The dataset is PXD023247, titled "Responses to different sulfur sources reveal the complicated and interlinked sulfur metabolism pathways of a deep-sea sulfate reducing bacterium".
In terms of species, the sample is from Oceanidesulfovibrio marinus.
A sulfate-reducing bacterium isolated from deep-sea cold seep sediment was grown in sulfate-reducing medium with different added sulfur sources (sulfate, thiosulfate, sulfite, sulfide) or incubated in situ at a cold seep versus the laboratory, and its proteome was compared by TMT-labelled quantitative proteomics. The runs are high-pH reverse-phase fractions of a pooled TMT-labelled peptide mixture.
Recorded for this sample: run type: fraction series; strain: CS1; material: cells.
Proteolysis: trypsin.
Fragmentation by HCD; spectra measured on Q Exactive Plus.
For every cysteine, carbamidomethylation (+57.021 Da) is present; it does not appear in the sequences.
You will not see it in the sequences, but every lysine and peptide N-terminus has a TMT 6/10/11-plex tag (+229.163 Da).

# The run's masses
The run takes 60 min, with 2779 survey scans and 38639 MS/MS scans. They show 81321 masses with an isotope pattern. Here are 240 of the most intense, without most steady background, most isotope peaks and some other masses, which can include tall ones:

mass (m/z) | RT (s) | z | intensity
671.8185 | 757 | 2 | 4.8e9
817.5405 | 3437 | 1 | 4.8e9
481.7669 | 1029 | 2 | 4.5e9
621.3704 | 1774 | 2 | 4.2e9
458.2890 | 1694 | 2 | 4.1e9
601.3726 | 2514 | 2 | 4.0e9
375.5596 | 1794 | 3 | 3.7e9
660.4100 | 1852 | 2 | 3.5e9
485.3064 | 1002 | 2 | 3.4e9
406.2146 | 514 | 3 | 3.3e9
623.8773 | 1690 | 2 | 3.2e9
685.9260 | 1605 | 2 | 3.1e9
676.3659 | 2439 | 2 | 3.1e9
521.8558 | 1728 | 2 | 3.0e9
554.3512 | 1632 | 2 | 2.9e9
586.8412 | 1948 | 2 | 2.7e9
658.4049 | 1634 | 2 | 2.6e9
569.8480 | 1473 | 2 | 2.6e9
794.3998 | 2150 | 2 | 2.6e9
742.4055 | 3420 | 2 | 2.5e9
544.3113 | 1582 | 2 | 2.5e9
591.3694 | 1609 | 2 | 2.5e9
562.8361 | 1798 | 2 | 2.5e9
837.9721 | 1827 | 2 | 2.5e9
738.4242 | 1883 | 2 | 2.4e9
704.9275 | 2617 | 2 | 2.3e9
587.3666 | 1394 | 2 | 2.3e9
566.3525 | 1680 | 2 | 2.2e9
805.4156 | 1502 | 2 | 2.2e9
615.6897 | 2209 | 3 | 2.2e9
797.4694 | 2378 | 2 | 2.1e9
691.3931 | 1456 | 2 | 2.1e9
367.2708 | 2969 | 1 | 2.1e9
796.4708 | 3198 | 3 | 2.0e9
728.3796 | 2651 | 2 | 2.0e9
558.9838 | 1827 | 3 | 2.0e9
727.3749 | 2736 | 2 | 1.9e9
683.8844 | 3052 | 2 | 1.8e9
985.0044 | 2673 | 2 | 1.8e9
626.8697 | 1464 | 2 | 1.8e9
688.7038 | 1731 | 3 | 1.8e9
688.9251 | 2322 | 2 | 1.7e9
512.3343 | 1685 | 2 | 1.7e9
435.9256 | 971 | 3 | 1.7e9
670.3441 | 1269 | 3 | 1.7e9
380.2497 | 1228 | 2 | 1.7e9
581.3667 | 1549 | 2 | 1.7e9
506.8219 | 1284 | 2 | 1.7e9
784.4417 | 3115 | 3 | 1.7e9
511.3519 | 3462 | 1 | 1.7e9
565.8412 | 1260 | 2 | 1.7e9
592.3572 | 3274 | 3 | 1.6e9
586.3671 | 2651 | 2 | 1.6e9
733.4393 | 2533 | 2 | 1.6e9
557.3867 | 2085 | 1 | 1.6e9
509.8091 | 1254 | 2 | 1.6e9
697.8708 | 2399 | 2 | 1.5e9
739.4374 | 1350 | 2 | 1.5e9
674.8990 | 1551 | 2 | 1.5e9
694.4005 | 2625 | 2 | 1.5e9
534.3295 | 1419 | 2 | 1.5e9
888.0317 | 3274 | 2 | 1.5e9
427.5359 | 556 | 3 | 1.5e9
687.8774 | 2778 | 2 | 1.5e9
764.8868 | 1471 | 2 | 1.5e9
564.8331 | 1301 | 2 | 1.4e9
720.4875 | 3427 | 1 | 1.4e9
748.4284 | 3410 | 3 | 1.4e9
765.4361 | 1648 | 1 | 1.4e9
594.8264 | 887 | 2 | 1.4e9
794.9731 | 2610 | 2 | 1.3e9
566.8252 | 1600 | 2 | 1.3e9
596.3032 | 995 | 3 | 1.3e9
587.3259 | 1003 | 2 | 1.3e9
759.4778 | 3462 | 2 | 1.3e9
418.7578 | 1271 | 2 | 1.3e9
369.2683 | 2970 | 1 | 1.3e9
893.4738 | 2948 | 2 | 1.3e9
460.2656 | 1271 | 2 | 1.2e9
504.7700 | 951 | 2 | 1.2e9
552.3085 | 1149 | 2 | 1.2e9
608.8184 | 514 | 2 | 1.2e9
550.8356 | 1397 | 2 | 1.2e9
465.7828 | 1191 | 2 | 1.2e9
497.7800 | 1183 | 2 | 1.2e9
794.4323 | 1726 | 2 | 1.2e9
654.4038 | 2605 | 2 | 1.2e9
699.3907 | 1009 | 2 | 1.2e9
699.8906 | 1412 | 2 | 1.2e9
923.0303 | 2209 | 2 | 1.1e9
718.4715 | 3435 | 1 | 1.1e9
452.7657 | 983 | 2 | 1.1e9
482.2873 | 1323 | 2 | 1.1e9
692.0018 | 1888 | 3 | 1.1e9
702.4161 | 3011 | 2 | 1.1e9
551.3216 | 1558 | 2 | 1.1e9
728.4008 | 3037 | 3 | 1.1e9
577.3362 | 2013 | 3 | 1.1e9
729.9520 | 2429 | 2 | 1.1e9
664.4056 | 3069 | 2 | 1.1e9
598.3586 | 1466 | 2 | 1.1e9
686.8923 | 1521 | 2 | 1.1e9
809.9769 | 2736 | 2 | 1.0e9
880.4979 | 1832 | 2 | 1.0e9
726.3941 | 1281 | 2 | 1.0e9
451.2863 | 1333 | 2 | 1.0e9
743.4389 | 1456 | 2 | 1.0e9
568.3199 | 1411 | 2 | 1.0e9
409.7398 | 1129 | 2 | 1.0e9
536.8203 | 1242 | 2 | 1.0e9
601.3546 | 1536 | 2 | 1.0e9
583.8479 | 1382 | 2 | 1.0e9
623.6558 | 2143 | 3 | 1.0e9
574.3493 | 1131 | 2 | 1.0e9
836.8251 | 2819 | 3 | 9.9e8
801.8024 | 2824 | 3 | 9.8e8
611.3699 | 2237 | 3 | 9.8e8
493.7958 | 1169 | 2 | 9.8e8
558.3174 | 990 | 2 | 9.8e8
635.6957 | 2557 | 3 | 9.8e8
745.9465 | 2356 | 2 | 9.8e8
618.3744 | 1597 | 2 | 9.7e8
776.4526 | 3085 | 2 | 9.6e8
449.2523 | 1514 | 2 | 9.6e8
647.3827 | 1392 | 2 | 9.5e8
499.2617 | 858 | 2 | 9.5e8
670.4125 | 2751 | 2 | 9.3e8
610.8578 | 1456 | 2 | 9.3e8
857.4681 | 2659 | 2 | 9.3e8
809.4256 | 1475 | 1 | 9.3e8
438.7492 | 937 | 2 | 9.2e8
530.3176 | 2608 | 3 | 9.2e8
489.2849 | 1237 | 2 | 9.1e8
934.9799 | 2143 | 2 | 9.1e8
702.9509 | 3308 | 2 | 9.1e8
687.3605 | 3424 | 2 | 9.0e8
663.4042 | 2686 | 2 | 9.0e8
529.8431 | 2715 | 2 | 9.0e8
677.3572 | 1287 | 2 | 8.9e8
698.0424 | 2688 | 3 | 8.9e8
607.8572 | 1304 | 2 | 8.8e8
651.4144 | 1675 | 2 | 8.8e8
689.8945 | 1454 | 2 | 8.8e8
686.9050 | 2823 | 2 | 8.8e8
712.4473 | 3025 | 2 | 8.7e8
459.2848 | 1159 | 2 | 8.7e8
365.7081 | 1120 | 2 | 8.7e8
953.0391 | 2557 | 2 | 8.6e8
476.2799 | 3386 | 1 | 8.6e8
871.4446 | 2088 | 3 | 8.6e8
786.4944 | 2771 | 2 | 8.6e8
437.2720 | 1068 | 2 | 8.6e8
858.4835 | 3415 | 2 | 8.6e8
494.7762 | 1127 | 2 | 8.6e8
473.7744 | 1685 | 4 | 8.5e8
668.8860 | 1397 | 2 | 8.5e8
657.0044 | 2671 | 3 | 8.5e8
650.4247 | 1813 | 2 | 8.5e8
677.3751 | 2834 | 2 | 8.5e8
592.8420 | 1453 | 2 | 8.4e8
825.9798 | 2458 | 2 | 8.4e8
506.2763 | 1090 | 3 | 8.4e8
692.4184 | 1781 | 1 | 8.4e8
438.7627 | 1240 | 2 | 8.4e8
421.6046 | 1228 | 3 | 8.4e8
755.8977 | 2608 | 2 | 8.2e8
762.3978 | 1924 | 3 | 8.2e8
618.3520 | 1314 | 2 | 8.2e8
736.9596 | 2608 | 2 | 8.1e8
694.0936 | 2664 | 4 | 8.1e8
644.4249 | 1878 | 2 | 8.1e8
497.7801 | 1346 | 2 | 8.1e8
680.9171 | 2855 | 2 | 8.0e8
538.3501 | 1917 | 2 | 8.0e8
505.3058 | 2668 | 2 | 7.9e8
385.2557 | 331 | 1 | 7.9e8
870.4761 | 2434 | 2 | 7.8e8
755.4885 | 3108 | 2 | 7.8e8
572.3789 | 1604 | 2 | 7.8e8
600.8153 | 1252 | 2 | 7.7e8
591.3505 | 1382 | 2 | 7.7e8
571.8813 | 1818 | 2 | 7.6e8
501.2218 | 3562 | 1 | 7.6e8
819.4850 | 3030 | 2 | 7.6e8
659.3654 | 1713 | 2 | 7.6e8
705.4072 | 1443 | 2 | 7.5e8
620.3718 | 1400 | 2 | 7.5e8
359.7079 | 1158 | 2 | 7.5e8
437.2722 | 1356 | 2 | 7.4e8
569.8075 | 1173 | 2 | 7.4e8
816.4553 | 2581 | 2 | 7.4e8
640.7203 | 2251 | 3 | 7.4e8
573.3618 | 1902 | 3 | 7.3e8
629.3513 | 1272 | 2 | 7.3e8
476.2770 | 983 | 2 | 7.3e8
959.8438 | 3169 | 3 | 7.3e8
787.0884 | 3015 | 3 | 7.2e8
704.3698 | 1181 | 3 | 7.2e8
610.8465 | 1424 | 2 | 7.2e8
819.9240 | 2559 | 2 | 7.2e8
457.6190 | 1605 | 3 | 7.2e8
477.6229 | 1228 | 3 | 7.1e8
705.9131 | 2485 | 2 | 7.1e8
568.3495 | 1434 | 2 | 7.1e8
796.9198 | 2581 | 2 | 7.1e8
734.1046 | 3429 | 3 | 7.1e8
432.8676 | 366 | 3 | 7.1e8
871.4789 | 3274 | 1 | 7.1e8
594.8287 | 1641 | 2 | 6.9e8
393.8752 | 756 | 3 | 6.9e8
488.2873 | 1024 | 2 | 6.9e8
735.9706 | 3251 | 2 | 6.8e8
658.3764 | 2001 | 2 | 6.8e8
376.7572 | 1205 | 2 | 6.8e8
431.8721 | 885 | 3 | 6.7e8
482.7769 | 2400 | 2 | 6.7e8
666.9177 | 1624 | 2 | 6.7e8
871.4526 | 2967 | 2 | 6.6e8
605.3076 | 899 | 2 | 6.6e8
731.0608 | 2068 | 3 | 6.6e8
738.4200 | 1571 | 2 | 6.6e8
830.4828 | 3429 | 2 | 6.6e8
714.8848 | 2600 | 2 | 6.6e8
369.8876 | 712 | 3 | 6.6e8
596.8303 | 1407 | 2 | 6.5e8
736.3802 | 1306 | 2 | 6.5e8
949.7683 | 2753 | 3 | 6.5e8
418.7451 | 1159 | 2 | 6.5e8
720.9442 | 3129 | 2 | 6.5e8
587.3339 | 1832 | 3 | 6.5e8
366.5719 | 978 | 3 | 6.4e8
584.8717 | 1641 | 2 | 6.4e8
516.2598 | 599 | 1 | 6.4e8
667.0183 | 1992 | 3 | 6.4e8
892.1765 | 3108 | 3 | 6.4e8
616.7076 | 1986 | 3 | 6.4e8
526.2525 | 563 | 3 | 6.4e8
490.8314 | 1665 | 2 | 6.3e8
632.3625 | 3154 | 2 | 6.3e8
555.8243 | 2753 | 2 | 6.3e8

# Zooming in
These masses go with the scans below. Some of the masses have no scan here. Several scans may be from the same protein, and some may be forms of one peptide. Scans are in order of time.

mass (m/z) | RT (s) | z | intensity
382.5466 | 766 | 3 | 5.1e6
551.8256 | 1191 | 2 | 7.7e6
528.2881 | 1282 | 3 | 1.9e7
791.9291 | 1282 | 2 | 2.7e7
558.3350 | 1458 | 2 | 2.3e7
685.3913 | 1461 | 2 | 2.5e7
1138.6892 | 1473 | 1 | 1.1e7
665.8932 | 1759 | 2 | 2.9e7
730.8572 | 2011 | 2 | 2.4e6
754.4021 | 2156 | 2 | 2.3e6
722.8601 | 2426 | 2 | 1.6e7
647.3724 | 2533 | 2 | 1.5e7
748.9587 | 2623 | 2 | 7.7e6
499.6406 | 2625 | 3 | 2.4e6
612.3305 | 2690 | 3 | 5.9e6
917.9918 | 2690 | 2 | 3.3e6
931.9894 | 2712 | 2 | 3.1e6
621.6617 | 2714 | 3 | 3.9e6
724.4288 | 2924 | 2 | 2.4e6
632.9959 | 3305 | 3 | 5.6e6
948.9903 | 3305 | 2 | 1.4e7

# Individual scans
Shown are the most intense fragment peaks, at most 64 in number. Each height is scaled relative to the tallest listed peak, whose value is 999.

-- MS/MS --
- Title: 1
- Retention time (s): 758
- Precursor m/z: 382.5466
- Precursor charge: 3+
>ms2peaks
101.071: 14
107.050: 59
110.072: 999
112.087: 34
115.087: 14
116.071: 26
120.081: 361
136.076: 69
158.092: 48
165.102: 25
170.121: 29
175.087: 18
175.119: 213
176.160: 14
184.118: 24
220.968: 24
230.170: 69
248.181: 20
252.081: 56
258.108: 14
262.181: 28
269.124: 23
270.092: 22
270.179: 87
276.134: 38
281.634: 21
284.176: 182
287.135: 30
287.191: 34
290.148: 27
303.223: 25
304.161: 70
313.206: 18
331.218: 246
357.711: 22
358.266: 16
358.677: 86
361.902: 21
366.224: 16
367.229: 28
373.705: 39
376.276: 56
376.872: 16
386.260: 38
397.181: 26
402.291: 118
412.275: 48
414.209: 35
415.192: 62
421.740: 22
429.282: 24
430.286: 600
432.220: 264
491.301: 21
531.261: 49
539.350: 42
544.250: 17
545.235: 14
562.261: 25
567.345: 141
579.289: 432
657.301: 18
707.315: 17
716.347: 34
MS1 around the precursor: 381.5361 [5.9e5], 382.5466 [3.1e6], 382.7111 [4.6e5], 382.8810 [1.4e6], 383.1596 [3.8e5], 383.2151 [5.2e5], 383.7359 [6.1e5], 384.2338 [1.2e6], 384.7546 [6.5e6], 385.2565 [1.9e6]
Marked peaks:
Imm-Q 101.07
Imm-H 110.07
Imm-R-NH3 112.09
Imm-F 120.08
y_1-NH3 158.09
y_1 175.12
cleaved tag 230.17
int QE 258.11
int FQ 276.13
y_4-NH3++ 281.63
b_3++ 284.18
y_2-NH3 287.14
y_4++ 290.15
a_1 303.22
y_2 304.16
b_1 331.22
b_4++ 357.71
y_5++ 358.68
precursor-NH3+++ 376.87
a_2 402.29
b_2-H2O 412.28
y_3-H2O 414.21
y_3-NH3 415.19
b_5++ 421.74
b_2 430.29
y_3 432.22
a_3 539.35
y_4-NH3 562.26
b_3 567.35
y_4 579.29
y_5 716.35
Ranked matches:
1) TVHFQER 99%

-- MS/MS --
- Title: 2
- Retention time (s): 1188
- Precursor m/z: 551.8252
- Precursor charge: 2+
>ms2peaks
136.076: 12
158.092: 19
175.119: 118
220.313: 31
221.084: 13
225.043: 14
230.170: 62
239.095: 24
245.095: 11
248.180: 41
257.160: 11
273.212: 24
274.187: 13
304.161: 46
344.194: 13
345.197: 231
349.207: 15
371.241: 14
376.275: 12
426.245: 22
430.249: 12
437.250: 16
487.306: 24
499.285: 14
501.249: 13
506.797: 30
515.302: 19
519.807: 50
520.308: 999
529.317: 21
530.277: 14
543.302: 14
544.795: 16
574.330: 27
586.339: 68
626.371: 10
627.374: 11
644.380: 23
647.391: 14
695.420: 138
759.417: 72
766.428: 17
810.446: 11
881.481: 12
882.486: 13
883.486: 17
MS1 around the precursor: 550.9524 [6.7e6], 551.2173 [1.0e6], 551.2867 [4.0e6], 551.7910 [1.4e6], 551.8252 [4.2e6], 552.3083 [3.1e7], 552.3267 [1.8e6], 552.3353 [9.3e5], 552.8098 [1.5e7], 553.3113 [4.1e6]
Marked peaks:
y_1-NH3 158.09
y_1 175.12
cleaved tag 230.17
y_3-H2O 371.24
b_3 529.32
precursor-NH3++ 543.30
y_5 574.33
b_4 586.34
Ranked matches:
1) LADGQTLR 90%

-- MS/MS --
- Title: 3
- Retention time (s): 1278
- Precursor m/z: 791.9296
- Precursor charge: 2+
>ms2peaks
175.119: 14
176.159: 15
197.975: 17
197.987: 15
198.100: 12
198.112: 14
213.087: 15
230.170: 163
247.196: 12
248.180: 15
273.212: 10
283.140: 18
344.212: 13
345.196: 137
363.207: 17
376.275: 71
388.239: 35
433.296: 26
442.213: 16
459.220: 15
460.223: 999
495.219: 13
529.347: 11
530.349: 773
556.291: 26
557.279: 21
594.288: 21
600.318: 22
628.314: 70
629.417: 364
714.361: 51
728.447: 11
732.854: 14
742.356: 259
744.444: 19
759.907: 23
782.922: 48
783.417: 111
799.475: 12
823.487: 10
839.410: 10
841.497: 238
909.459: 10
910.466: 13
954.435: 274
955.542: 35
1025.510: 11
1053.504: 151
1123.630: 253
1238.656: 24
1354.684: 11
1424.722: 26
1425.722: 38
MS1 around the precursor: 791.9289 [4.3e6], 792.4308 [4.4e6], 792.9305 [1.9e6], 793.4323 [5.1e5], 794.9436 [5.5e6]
Marked peaks:
int DP 213.09
cleaved tag 230.17
int PAN 283.14
b_1 345.20
y_1 376.28
y_2 433.30
b_2-H2O 442.21
b_2 460.22
int PANPD 495.22
y_3 530.35
b_3 557.28
int PANPDV 594.29
a_4 600.32
b_4 628.31
y_4 629.42
a_5 714.36
b_5 742.36
y_5 744.44
precursor-H2O++ 782.92
precursor-NH3++ 783.42
y_6-H2O 823.49
b_6 839.41
y_6 841.50
b_7 954.44
y_7 955.54
a_8 1025.51
b_8 1053.50
y_9 1123.63
y_10 1238.66
Ranked matches:
1) DDPANPDVPGK 99%

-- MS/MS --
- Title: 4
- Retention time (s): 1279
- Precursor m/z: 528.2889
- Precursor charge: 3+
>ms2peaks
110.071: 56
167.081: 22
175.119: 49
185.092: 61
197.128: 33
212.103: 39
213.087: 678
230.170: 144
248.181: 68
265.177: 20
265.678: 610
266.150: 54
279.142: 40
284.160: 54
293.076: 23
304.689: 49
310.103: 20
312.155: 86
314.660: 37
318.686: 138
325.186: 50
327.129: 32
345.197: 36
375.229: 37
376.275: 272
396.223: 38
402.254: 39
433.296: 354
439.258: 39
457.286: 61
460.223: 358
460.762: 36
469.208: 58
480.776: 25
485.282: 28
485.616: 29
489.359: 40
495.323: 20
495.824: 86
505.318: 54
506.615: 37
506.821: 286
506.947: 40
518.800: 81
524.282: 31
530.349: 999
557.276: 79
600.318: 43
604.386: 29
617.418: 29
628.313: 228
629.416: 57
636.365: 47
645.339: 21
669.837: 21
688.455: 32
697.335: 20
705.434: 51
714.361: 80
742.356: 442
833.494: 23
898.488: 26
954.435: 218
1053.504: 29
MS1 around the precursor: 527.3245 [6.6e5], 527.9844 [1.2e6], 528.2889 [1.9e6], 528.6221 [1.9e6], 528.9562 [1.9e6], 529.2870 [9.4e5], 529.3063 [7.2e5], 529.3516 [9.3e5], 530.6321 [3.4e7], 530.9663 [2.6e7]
The same neutral mass as scan 3, in a different charge state and at about the same time. Shared peaks include that scan's b_4, b_5, b_7, b_8, y_1, y_2, y_3 and y_4.
Marked peaks:
int DP-CO 185.09
int VP 197.13
int NP 212.10
int DP 213.09
cleaved tag 230.17
y_3++ 265.68
int PDV 312.16
int NPD 327.13
b_1 345.20
y_1 376.28
y_2 433.30
b_2 460.22
y_3 530.35
b_3 557.28
a_4 600.32
b_4 628.31
y_4 629.42
a_5 714.36
b_5 742.36
b_7 954.44
b_8 1053.50
Ranked matches:
1) DDPANPDVPGK 99%

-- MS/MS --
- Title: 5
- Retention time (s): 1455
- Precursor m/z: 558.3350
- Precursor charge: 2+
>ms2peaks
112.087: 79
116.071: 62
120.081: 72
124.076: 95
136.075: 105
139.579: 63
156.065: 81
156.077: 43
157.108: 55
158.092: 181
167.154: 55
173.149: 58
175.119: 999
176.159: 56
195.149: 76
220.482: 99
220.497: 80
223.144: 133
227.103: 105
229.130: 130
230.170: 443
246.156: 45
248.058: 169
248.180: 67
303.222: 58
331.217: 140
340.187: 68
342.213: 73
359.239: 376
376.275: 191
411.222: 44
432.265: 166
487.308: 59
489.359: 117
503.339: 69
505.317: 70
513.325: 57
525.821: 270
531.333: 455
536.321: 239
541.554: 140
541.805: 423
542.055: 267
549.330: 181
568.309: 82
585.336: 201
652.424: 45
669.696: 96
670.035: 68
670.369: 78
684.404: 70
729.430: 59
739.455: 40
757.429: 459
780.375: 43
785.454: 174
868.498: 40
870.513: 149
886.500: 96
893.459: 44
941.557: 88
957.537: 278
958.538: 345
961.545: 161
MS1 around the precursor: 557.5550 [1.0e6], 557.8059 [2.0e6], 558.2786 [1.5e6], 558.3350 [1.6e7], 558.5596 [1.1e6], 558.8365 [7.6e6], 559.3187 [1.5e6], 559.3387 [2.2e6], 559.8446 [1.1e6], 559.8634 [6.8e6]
Marked peaks:
Imm-R-NH3 112.09
y_1-H2O 157.11
y_1-NH3 158.09
y_1 175.12
int PE 227.10
y_2-NH3 229.13
cleaved tag 230.17
y_2 246.16
a_1 303.22
b_1 331.22
int PEL 340.19
y_3-NH3 342.21
y_3 359.24
int PELA 411.22
b_2 432.27
a_3 503.34
b_3-H2O 513.33
b_3 531.33
precursor-H2O++ 549.33
y_5-NH3 568.31
y_5 585.34
y_6 684.40
a_5 729.43
b_5 757.43
y_7 785.45
b_6 870.51
b_7 941.56
Ranked matches:
1) TTVPELAR 99%

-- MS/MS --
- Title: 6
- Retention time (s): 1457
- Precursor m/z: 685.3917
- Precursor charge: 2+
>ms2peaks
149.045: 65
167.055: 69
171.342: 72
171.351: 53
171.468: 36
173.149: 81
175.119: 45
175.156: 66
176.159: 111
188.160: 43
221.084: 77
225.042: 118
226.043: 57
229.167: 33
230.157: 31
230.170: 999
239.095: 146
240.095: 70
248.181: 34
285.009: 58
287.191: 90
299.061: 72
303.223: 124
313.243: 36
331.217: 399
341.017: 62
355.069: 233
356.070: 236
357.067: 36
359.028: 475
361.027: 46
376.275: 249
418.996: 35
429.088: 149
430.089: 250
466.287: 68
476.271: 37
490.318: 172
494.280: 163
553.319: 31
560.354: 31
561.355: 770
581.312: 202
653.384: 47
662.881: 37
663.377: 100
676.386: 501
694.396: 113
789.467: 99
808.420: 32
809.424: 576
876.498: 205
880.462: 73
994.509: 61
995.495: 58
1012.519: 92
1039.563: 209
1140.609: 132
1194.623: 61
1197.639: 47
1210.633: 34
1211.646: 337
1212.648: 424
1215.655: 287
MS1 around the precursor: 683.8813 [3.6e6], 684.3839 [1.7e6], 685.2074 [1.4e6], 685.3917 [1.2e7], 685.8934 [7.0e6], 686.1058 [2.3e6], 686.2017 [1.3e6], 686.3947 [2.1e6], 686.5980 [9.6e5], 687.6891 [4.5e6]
Marked peaks:
cleaved tag 230.17
a_1 303.22
b_1 331.22
y_1 376.28
a_2 466.29
b_2-H2O 476.27
y_2 490.32
b_2 494.28
a_3 553.32
y_3 561.36
b_3 581.31
y_4 676.39
b_4 694.40
y_5 789.47
b_5 809.42
y_6 876.50
b_6 880.46
b_7 994.51
y_7 1039.56
Ranked matches:
1) TYSLDANK 99%

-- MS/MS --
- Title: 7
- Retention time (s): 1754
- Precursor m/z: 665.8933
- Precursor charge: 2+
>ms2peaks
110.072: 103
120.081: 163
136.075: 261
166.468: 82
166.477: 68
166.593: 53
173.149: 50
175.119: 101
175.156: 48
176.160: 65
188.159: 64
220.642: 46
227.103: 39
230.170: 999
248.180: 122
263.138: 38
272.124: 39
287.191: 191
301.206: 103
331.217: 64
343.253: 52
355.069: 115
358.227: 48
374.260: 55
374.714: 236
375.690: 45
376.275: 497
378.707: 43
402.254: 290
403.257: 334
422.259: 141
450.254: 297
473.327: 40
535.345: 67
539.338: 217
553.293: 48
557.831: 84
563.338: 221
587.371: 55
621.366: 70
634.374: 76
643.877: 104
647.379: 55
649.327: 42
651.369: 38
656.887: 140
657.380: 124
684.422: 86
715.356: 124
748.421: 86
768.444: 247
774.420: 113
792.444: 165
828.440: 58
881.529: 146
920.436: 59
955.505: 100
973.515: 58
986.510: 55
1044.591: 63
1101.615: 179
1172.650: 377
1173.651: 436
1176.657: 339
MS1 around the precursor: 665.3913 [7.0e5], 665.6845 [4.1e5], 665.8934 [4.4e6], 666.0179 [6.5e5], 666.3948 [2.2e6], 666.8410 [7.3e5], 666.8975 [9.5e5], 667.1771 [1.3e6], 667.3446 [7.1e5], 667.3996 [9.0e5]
Marked peaks:
Imm-Y 136.08
cleaved tag 230.17
b_1 287.19
y_1 376.28
a_2 422.26
b_2 450.25
a_3 535.35
y_2 539.34
b_3 563.34
precursor-H2O++ 656.89
precursor-NH3++ 657.38
y_4 768.44
b_5 792.44
y_5 881.53
b_6 955.51
y_6 1044.59
Ranked matches:
1) GYLTQYK 98%
Likely also present: QDNQITGFNPGAM[Oxidation]K (3+, m/z 665.68): y_4 651.37, b_4 715.36, y_5 748.42, b_5 828.44, b_7 986.51

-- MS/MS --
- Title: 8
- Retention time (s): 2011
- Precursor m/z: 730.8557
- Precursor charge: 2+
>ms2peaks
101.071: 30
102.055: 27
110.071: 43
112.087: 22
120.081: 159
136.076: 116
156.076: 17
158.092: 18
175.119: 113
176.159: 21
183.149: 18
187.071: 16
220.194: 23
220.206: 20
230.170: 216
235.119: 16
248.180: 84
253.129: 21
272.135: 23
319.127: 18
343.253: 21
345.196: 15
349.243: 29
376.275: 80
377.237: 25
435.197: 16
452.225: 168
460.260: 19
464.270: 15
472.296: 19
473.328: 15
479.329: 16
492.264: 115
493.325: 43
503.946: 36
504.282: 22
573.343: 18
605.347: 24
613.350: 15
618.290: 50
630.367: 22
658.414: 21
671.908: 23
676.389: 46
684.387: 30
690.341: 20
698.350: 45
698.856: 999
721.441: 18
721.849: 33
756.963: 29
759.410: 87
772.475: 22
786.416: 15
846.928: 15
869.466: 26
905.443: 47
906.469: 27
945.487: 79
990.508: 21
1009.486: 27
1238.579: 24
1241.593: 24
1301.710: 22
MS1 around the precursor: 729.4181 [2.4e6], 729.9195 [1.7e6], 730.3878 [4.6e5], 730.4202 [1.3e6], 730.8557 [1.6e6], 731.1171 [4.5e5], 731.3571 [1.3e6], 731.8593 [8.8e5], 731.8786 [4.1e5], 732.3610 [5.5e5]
Marked peaks:
Imm-R-NH3 112.09
Imm-F 120.08
Imm-Y 136.08
y_1-NH3 158.09
y_1 175.12
cleaved tag 230.17
y_2-NH3 272.14
a_1 349.24
b_1 377.24
y_3-NH3 435.20
y_3 452.23
a_2 464.27
b_2 492.26
b_3 605.35
b_4 676.39
precursor-CH4SO++ 698.86
precursor-H2O++ 721.85
y_8-CH4SO 905.44
b_7-CH4SO 945.49
b_7 1009.49
Ranked matches:
1) FDLAM[Oxidation]ADYNR 99%

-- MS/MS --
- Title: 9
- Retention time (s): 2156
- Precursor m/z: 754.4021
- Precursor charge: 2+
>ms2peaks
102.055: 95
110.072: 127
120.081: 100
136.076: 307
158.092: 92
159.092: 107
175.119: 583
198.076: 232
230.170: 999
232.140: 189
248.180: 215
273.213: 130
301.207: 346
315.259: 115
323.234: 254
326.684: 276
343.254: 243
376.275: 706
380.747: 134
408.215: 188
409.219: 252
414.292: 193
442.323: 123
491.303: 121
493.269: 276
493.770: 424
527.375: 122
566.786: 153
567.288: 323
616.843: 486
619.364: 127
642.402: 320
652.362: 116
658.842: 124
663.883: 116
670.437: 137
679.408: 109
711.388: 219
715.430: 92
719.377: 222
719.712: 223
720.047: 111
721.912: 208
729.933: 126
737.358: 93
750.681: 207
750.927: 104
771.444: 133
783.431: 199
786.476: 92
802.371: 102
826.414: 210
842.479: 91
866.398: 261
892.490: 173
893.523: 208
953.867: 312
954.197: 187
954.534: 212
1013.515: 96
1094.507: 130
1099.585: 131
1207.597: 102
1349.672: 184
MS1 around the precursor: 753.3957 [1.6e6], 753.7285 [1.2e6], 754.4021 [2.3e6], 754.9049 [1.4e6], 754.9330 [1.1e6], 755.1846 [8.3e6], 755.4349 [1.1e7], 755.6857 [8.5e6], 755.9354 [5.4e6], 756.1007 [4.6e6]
Marked peaks:
Imm-E 102.06
Imm-Y 136.08
y_1-NH3 158.09
y_1 175.12
cleaved tag 230.17
a_1 273.21
b_1 301.21
y_3 409.22
b_2 414.29
b_3 527.38
b_4 642.40
y_6 737.36
b_5 771.44
b_6 842.48
y_7 866.40
y_9 1094.51
b_8 1099.59
y_10 1207.60
Ranked matches:
1) ALLDEAQEYAR 99%

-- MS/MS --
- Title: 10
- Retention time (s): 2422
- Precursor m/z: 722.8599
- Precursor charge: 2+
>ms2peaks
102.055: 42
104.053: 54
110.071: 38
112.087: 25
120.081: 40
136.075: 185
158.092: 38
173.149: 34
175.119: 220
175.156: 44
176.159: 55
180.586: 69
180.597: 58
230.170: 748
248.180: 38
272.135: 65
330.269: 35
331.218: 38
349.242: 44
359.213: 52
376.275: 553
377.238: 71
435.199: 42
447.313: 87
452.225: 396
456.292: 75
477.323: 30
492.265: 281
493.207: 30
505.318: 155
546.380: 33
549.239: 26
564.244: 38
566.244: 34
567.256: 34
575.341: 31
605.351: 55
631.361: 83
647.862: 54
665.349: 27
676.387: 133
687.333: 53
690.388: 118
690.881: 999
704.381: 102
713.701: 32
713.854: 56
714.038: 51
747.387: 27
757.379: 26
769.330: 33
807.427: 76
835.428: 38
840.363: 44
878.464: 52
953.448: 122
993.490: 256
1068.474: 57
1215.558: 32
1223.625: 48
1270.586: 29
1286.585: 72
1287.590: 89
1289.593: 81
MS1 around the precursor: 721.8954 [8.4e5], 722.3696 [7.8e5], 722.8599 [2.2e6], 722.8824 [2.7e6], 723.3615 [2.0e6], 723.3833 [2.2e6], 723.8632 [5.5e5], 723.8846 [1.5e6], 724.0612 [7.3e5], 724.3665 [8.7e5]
Against scan 8, this peptide measures about 15.99 Da lighter. Recurring here: that scan's b_1, b_2, b_3, b_4, y_1 and y_3. Shifted by that mass: scan 8's b_7 to 993.49.
Marked peaks:
Imm-M 104.05
Imm-R-NH3 112.09
Imm-F 120.08
Imm-Y 136.08
y_1-NH3 158.09
y_1 175.12
cleaved tag 230.17
y_2-NH3 272.14
a_1 349.24
b_1 377.24
y_3-NH3 435.20
y_3 452.23
b_2 492.27
y_4-H2O 549.24
y_4 567.26
b_3 605.35
b_4 676.39
precursor-H2O++ 713.85
y_6 769.33
b_5 807.43
y_7 840.36
b_6 878.46
y_8 953.45
b_7 993.49
y_9 1068.47
b_9 1270.59
Ranked matches:
1) FDLAMADYNR 99%

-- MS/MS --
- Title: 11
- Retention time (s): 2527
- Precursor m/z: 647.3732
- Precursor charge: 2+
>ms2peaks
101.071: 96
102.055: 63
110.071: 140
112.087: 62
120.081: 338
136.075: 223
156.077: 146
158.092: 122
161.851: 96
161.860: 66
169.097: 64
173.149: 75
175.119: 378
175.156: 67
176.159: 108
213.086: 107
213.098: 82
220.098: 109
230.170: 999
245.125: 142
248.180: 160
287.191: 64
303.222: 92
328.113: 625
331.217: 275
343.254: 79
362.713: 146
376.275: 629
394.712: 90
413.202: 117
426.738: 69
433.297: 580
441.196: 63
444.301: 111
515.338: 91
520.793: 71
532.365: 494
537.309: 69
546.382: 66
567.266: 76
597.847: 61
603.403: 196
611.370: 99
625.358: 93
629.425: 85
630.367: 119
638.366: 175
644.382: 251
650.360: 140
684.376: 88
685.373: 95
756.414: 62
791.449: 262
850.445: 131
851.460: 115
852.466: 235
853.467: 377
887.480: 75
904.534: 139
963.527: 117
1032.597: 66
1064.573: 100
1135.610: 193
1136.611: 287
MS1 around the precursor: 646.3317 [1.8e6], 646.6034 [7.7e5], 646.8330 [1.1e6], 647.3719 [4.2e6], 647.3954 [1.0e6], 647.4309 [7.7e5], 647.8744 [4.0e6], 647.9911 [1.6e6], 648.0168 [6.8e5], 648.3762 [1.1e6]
Marked peaks:
Imm-Q 101.07
Imm-E 102.06
Imm-R-NH3 112.09
Imm-F 120.08
y_1-NH3 158.09
y_1 175.12
cleaved tag 230.17
y_2-NH3 245.13
a_1 303.22
b_1 331.22
b_2 444.30
b_3 515.34
precursor-H2O++ 638.37
b_4 644.38
y_5 650.36
b_5 791.45
y_7 850.45
b_6 904.53
y_8 963.53
b_7 1032.60
Ranked matches:
1) TIAEFLQSR 99%

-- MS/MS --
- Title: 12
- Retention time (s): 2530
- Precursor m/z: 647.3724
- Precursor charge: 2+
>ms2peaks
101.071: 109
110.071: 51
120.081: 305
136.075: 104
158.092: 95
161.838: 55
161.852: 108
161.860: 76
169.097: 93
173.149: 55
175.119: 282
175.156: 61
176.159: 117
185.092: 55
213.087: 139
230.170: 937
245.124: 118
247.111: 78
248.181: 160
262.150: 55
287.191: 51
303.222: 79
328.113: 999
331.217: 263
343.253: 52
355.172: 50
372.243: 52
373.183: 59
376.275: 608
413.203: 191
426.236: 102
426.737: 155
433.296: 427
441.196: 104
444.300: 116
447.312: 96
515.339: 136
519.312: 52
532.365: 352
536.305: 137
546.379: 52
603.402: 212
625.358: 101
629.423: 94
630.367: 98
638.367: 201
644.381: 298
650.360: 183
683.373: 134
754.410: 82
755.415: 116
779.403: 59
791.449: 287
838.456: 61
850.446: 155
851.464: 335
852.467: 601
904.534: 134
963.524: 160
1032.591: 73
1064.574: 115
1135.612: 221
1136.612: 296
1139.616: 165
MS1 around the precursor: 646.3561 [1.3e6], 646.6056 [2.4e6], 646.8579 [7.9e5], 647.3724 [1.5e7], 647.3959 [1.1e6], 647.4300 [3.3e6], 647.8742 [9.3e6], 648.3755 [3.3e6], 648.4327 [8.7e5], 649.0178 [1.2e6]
The same precursor as scan 11 and at about the same time. Recurring here: that scan's b_4, b_5, b_6, b_7, y_1, y_5, y_7 and y_8.
Marked peaks:
Imm-Q 101.07
Imm-F 120.08
y_1-NH3 158.09
y_1 175.12
cleaved tag 230.17
y_2-NH3 245.12
y_2 262.15
a_1 303.22
b_1 331.22
y_3-NH3 373.18
b_2 444.30
b_3 515.34
precursor-H2O++ 638.37
b_4 644.38
y_5 650.36
y_6 779.40
b_5 791.45
y_7 850.45
b_6 904.53
y_8 963.52
b_7 1032.59
Ranked matches:
1) TIAEFLQSR 99%

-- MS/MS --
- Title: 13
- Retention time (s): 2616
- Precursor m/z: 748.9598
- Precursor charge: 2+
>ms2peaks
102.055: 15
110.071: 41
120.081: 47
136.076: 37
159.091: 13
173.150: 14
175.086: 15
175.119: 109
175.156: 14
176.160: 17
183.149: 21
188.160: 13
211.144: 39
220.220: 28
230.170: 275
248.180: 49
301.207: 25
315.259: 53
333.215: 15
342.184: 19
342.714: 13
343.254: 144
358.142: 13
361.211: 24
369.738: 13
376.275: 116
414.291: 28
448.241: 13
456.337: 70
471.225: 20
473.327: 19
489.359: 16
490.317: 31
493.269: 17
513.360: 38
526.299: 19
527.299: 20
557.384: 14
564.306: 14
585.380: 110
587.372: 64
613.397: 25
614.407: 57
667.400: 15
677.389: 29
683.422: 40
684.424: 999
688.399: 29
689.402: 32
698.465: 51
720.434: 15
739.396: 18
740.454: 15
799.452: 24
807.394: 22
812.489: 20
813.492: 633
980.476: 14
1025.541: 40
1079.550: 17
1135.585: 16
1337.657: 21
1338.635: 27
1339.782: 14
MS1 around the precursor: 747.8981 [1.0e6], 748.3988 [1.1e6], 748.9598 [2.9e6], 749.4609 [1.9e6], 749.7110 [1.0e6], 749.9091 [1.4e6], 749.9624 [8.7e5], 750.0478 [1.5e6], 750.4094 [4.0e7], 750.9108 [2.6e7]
Marked peaks:
Imm-E 102.06
cleaved tag 230.17
a_1 315.26
y_4++ 342.71
b_1 343.25
y_1 376.28
b_2 456.34
y_2 490.32
a_3 557.38
b_3 585.38
y_3 587.37
y_4-NH3 667.40
y_4 684.42
b_4 698.47
y_5 799.45
b_5 813.49
Ranked matches:
1) LLELDPPNK 99%

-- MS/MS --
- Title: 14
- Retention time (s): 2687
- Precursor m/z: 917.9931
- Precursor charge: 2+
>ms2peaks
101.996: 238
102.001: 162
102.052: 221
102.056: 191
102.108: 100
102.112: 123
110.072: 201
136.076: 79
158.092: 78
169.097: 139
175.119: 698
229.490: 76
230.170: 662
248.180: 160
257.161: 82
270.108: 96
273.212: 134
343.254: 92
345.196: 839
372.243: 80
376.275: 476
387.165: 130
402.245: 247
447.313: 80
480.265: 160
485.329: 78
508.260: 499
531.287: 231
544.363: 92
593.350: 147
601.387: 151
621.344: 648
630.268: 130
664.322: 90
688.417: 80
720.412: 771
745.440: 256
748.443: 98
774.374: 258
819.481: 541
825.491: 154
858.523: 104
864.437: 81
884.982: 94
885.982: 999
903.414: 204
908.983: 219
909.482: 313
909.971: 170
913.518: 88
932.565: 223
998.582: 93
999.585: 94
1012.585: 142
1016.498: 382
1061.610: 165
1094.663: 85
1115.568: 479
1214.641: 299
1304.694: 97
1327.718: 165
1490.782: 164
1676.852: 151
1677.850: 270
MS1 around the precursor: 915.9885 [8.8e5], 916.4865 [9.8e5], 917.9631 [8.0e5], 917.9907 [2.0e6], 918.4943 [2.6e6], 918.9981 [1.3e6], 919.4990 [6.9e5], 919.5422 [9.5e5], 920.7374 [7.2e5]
Marked peaks:
Imm-E 102.06
Imm-Y 136.08
y_1-NH3 158.09
y_1 175.12
cleaved tag 230.17
y_2-NH3 257.16
b_1 345.20
y_3 402.25
a_2 480.27
b_2 508.26
y_4 531.29
a_3 593.35
b_3 621.34
b_4 720.41
y_6 774.37
b_5 819.48
y_7 903.41
precursor-H2O++ 908.98
precursor-NH3++ 909.48
b_6 932.57
y_8 1016.50
b_7 1061.61
y_9 1115.57
y_10 1214.64
b_9 1304.69
y_11 1327.72
y_12 1490.78
Ranked matches:
1) DYLVVLENEEQVR 99%

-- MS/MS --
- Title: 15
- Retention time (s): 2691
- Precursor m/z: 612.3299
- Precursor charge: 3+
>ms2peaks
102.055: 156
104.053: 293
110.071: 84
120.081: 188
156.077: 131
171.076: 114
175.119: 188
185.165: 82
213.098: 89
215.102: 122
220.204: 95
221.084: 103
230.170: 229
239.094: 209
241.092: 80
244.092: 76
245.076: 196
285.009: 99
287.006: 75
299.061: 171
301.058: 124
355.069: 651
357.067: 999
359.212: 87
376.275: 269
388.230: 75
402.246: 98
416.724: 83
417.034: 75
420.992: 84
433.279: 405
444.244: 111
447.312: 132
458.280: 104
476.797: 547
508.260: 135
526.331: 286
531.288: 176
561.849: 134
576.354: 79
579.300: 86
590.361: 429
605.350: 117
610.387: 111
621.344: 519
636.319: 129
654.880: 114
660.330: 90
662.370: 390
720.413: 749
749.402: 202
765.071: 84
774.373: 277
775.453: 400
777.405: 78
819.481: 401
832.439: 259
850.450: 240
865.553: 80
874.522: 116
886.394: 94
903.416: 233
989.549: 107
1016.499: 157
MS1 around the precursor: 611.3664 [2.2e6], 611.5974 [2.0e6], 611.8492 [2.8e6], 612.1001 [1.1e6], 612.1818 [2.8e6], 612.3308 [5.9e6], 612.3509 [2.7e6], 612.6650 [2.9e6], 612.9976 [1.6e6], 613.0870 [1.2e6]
Same neutral mass as scan 14, at another charge and at about the same time. Recurring here: that scan's b_4, b_5, y_1, y_3, y_4, y_6, y_7 and y_8.
Marked peaks:
Imm-E 102.06
y_1 175.12
cleaved tag 230.17
y_3 402.25
b_2 508.26
y_4 531.29
b_3 621.34
y_5 660.33
b_4 720.41
y_6 774.37
b_5 819.48
y_7-NH3 886.39
y_7 903.42
y_8 1016.50
Ranked matches:
1) DYLVVLENEEQVR 99%

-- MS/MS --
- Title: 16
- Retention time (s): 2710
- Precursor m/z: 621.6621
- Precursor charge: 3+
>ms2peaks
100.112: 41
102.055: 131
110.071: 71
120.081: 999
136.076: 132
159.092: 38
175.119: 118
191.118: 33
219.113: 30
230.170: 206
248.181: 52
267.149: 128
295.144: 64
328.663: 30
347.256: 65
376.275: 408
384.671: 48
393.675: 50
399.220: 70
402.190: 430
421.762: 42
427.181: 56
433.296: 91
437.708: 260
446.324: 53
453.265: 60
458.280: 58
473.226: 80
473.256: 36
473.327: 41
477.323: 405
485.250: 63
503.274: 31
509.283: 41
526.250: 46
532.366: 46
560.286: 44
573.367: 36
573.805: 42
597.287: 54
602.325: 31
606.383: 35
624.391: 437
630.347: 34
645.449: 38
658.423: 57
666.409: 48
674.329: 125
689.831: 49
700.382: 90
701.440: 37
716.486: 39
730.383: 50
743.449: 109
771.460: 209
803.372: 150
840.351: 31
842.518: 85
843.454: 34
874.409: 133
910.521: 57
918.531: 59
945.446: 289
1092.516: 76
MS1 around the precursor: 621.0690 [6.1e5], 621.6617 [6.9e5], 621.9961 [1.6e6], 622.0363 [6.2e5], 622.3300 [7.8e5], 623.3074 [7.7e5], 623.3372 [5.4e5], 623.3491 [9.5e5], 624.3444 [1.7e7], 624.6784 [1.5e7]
Marked peaks:
Imm-E 102.06
Imm-F 120.08
int AF-CO 191.12
int AF 219.11
cleaved tag 230.17
int FF-CO 267.15
int FF 295.14
y_1 376.28
b_3 473.26
y_2 477.32
b_4 560.29
y_3-H2O 606.38
y_3 624.39
b_5 674.33
y_4 771.46
b_6 803.37
b_7 874.41
y_5 918.53
b_8 945.45
b_9 1092.52
Ranked matches:
1) GGESNEAAFFFTK 99%

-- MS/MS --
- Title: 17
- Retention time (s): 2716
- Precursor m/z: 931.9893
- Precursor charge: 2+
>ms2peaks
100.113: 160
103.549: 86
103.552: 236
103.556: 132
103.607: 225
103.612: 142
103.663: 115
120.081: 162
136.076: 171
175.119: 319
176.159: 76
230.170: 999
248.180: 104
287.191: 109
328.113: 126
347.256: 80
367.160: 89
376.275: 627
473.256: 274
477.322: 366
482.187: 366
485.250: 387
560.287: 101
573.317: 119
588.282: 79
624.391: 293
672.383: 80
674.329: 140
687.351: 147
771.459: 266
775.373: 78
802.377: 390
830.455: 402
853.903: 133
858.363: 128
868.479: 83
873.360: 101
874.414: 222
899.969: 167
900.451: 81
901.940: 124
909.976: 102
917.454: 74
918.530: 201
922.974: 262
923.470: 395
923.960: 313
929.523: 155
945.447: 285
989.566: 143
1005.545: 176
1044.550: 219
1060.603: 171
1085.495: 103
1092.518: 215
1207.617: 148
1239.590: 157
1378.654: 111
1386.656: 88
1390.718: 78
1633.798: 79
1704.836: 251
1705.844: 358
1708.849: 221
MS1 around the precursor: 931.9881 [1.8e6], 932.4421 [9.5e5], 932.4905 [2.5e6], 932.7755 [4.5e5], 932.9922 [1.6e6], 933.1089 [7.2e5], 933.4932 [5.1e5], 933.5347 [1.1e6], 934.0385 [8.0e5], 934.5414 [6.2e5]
Same neutral mass as scan 16, at another charge and at about the same time. Shared peaks include scan 16's b_7, b_8, b_9, y_1, y_2, y_3, y_4 and y_5.
Marked peaks:
Imm-F 120.08
cleaved tag 230.17
b_1 287.19
y_1 376.28
b_3 473.26
y_2 477.32
b_4 560.29
y_3 624.39
b_5 674.33
y_10-NH3++ 687.35
y_4 771.46
b_7 874.41
a_8 917.45
y_5 918.53
precursor-H2O++ 922.97
precursor-NH3++ 923.47
b_8 945.45
y_6 989.57
y_7 1060.60
b_9 1092.52
b_10 1239.59
b_11 1386.66
y_10 1390.72
Ranked matches:
1) GGESNEAAFFFTK 99%

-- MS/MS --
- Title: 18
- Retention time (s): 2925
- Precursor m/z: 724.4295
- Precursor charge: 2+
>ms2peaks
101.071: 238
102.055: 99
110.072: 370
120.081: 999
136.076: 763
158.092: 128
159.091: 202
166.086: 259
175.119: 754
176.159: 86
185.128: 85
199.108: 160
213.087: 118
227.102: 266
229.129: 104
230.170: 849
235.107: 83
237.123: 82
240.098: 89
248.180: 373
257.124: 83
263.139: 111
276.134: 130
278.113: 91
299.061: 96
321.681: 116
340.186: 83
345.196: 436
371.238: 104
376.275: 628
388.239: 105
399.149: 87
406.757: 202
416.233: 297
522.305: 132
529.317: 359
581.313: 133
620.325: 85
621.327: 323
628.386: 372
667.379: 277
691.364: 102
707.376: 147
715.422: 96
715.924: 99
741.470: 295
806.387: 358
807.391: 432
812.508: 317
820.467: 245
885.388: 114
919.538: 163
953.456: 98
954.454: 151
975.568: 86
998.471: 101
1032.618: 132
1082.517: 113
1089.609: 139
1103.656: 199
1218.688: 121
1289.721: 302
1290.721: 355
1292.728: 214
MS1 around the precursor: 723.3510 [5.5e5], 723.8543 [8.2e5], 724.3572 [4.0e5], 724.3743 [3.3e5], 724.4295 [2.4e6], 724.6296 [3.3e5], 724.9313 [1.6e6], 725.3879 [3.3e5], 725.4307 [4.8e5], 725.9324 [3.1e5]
Marked peaks:
Imm-Y 136.08
y_1-NH3 158.09
y_1 175.12
y_2-NH3 229.13
cleaved tag 230.17
b_1 345.20
a_2 388.24
b_2 416.23
b_3 529.32
b_4 628.39
y_6 707.38
precursor-H2O++ 715.42
precursor-H2O++ M+1 715.92
b_5 741.47
b_6 812.51
y_7 820.47
y_8 919.54
b_7 975.57
y_9 1032.62
b_8 1089.61
y_10 1103.66
Ranked matches:
1) DALVLAYNLAR 99%

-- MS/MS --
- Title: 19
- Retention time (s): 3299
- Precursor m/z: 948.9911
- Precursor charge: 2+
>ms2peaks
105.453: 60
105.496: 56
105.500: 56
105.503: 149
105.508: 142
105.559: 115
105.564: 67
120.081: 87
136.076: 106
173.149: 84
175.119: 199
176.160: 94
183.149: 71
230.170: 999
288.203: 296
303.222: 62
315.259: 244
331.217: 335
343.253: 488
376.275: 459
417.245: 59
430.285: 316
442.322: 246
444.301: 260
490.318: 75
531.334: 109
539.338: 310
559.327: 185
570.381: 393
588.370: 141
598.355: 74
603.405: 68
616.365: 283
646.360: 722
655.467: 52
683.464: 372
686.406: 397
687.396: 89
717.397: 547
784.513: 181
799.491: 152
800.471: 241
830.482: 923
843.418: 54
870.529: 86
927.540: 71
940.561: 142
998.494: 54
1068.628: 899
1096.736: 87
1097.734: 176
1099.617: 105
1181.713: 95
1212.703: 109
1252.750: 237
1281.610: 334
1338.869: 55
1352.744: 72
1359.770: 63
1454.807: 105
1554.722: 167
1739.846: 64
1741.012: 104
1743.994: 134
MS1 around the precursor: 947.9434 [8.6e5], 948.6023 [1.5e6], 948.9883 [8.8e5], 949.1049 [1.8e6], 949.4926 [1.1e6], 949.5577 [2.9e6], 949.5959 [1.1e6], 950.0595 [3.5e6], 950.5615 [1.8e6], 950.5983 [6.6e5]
Marked peaks:
Imm-F 120.08
y_1 175.12
cleaved tag 230.17
y_2 288.20
a_1 315.26
b_1 343.25
y_3 417.25
b_2 430.29
a_3 588.37
b_3-H2O 598.36
b_3 616.37
y_8 998.49
y_11 1281.61
y_13 1554.72
Ranked matches:
1) ISWPGEFFSAEEIR 99%
Likely also present: TLSDALPTAIFYK (2+, m/z 949.56): y_1 376.28, b_2 444.30, b_3 531.33, y_2 539.34, b_4 646.36, y_3 686.41, b_5 717.40, y_4 799.49, b_6 830.48, y_5 870.53, y_7 1068.63, b_9 1099.62, y_8 1181.71, b_10 1212.70, y_9 1252.75, b_11 1359.77, y_11 1454.81

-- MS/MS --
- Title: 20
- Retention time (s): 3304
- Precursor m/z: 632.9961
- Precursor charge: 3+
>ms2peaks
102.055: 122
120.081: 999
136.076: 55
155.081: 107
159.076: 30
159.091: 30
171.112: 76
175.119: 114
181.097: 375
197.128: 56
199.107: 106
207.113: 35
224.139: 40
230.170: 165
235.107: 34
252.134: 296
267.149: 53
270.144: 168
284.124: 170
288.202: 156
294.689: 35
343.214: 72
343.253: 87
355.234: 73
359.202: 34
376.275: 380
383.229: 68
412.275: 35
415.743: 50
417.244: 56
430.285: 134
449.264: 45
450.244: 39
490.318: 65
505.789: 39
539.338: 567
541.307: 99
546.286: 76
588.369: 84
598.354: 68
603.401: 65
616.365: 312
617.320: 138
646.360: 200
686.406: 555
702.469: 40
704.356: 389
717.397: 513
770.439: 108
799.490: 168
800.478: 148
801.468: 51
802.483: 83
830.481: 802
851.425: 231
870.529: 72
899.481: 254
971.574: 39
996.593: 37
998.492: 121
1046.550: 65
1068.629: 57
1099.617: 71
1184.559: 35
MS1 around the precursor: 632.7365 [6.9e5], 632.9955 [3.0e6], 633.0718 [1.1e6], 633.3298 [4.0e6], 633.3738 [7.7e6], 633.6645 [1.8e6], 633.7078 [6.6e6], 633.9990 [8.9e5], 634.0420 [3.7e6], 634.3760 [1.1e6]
The same neutral mass as scan 19, in a different charge state and at about the same time. The peaks in common include that scan's b_1, b_2, b_3, y_1, y_2, y_3 and y_8.
Marked peaks:
Imm-E 102.06
Imm-F 120.08
Imm-W 159.09
y_1 175.12
cleaved tag 230.17
int PGE 284.12
y_2 288.20
b_1 343.25
b_2-H2O 412.28
y_3 417.24
b_2 430.29
y_4 546.29
a_3 588.37
b_3-H2O 598.35
b_3 616.37
y_5 617.32
y_6 704.36
b_5 770.44
y_7 851.43
b_6 899.48
y_8 998.49
b_7 1046.55
y_10 1184.56
Ranked matches:
1) ISWPGEFFSAEEIR 99%
Likely also present: TLSDALPTAIFYK (3+, m/z 633.38): y_1 376.28, y_2 539.34, b_4 646.36, y_3 686.41, b_5 717.40, y_4 799.49, b_6 830.48, y_5 870.53, y_6 971.57, y_7 1068.63, b_9 1099.62

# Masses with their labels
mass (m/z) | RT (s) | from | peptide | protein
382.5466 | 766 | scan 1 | TVHFQER | Tetratricopeptide repeat protein (A0ABX6NJD2)
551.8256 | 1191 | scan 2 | LADGQTLR | PEGA domain-containing protein (A0ABX6NB87)
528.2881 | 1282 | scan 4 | DDPANPDVPGK | PEGA domain-containing protein (A0ABX6NB87)
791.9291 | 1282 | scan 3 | DDPANPDVPGK | PEGA domain-containing protein (A0ABX6NB87)
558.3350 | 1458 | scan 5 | TTVPELAR | Tetratricopeptide repeat protein (A0ABX6NJD2)
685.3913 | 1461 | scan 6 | TYSLDANK | PEGA domain-containing protein (A0ABX6NB87)
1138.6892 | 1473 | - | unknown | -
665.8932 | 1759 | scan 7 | GYLTQYK | PEGA domain-containing protein (A0ABX6NB87)
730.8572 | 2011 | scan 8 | FDLAM[Oxidation]ADYNR | PEGA domain-containing protein (A0ABX6NB87)
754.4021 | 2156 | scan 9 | ALLDEAQEYAR | PEGA domain-containing protein (A0ABX6NB87)
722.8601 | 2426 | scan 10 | FDLAMADYNR | PEGA domain-containing protein (A0ABX6NB87)
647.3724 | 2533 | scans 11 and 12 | TIAEFLQSR | Tetratricopeptide repeat protein (A0ABX6NJD2)
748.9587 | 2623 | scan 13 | LLELDPPNK | Tetratricopeptide repeat protein (A0ABX6NJD2)
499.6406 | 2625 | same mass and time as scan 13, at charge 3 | LLELDPPNK | Tetratricopeptide repeat protein (A0ABX6NJD2)
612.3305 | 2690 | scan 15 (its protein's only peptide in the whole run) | DYLVVLENEEQVR | Isomerase (A0A6P1ZBT9) (rests on one peptide)
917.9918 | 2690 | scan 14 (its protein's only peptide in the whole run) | DYLVVLENEEQVR | Isomerase (A0A6P1ZBT9) (rests on one peptide)
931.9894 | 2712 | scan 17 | GGESNEAAFFFTK | Tetratricopeptide repeat protein (A0ABX6NJD2)
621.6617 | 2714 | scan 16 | GGESNEAAFFFTK | Tetratricopeptide repeat protein (A0ABX6NJD2)
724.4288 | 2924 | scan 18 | DALVLAYNLAR | Tetratricopeptide repeat protein (A0ABX6NJD2)
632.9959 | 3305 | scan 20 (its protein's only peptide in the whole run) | ISWPGEFFSAEEIR | Nucleoside 2-deoxyribosyltransferase (A0ABX6NL06) (rests on one peptide)
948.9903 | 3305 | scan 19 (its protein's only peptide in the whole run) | ISWPGEFFSAEEIR | Nucleoside 2-deoxyribosyltransferase (A0ABX6NL06) (rests on one peptide)

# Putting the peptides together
- Scans 1, 5, 11, 12, 13, 16, 17 and 18: 6 peptides of Tetratricopeptide repeat protein (E8L03_18335, A0ABX6NJD2). These scans cover residues 466-474, 541-548, 550-556, 568-578, 594-602 and 654-666 of its 707 residues.
- Scans 2, 3, 4, 6, 7, 8, 9 and 10: 6 peptides of PEGA domain-containing protein (E8L03_02425, A0ABX6NB87). These scans cover residues 73-79, 83-90, 106-116, 147-154, 460-470 and 508-517 of its 571 residues.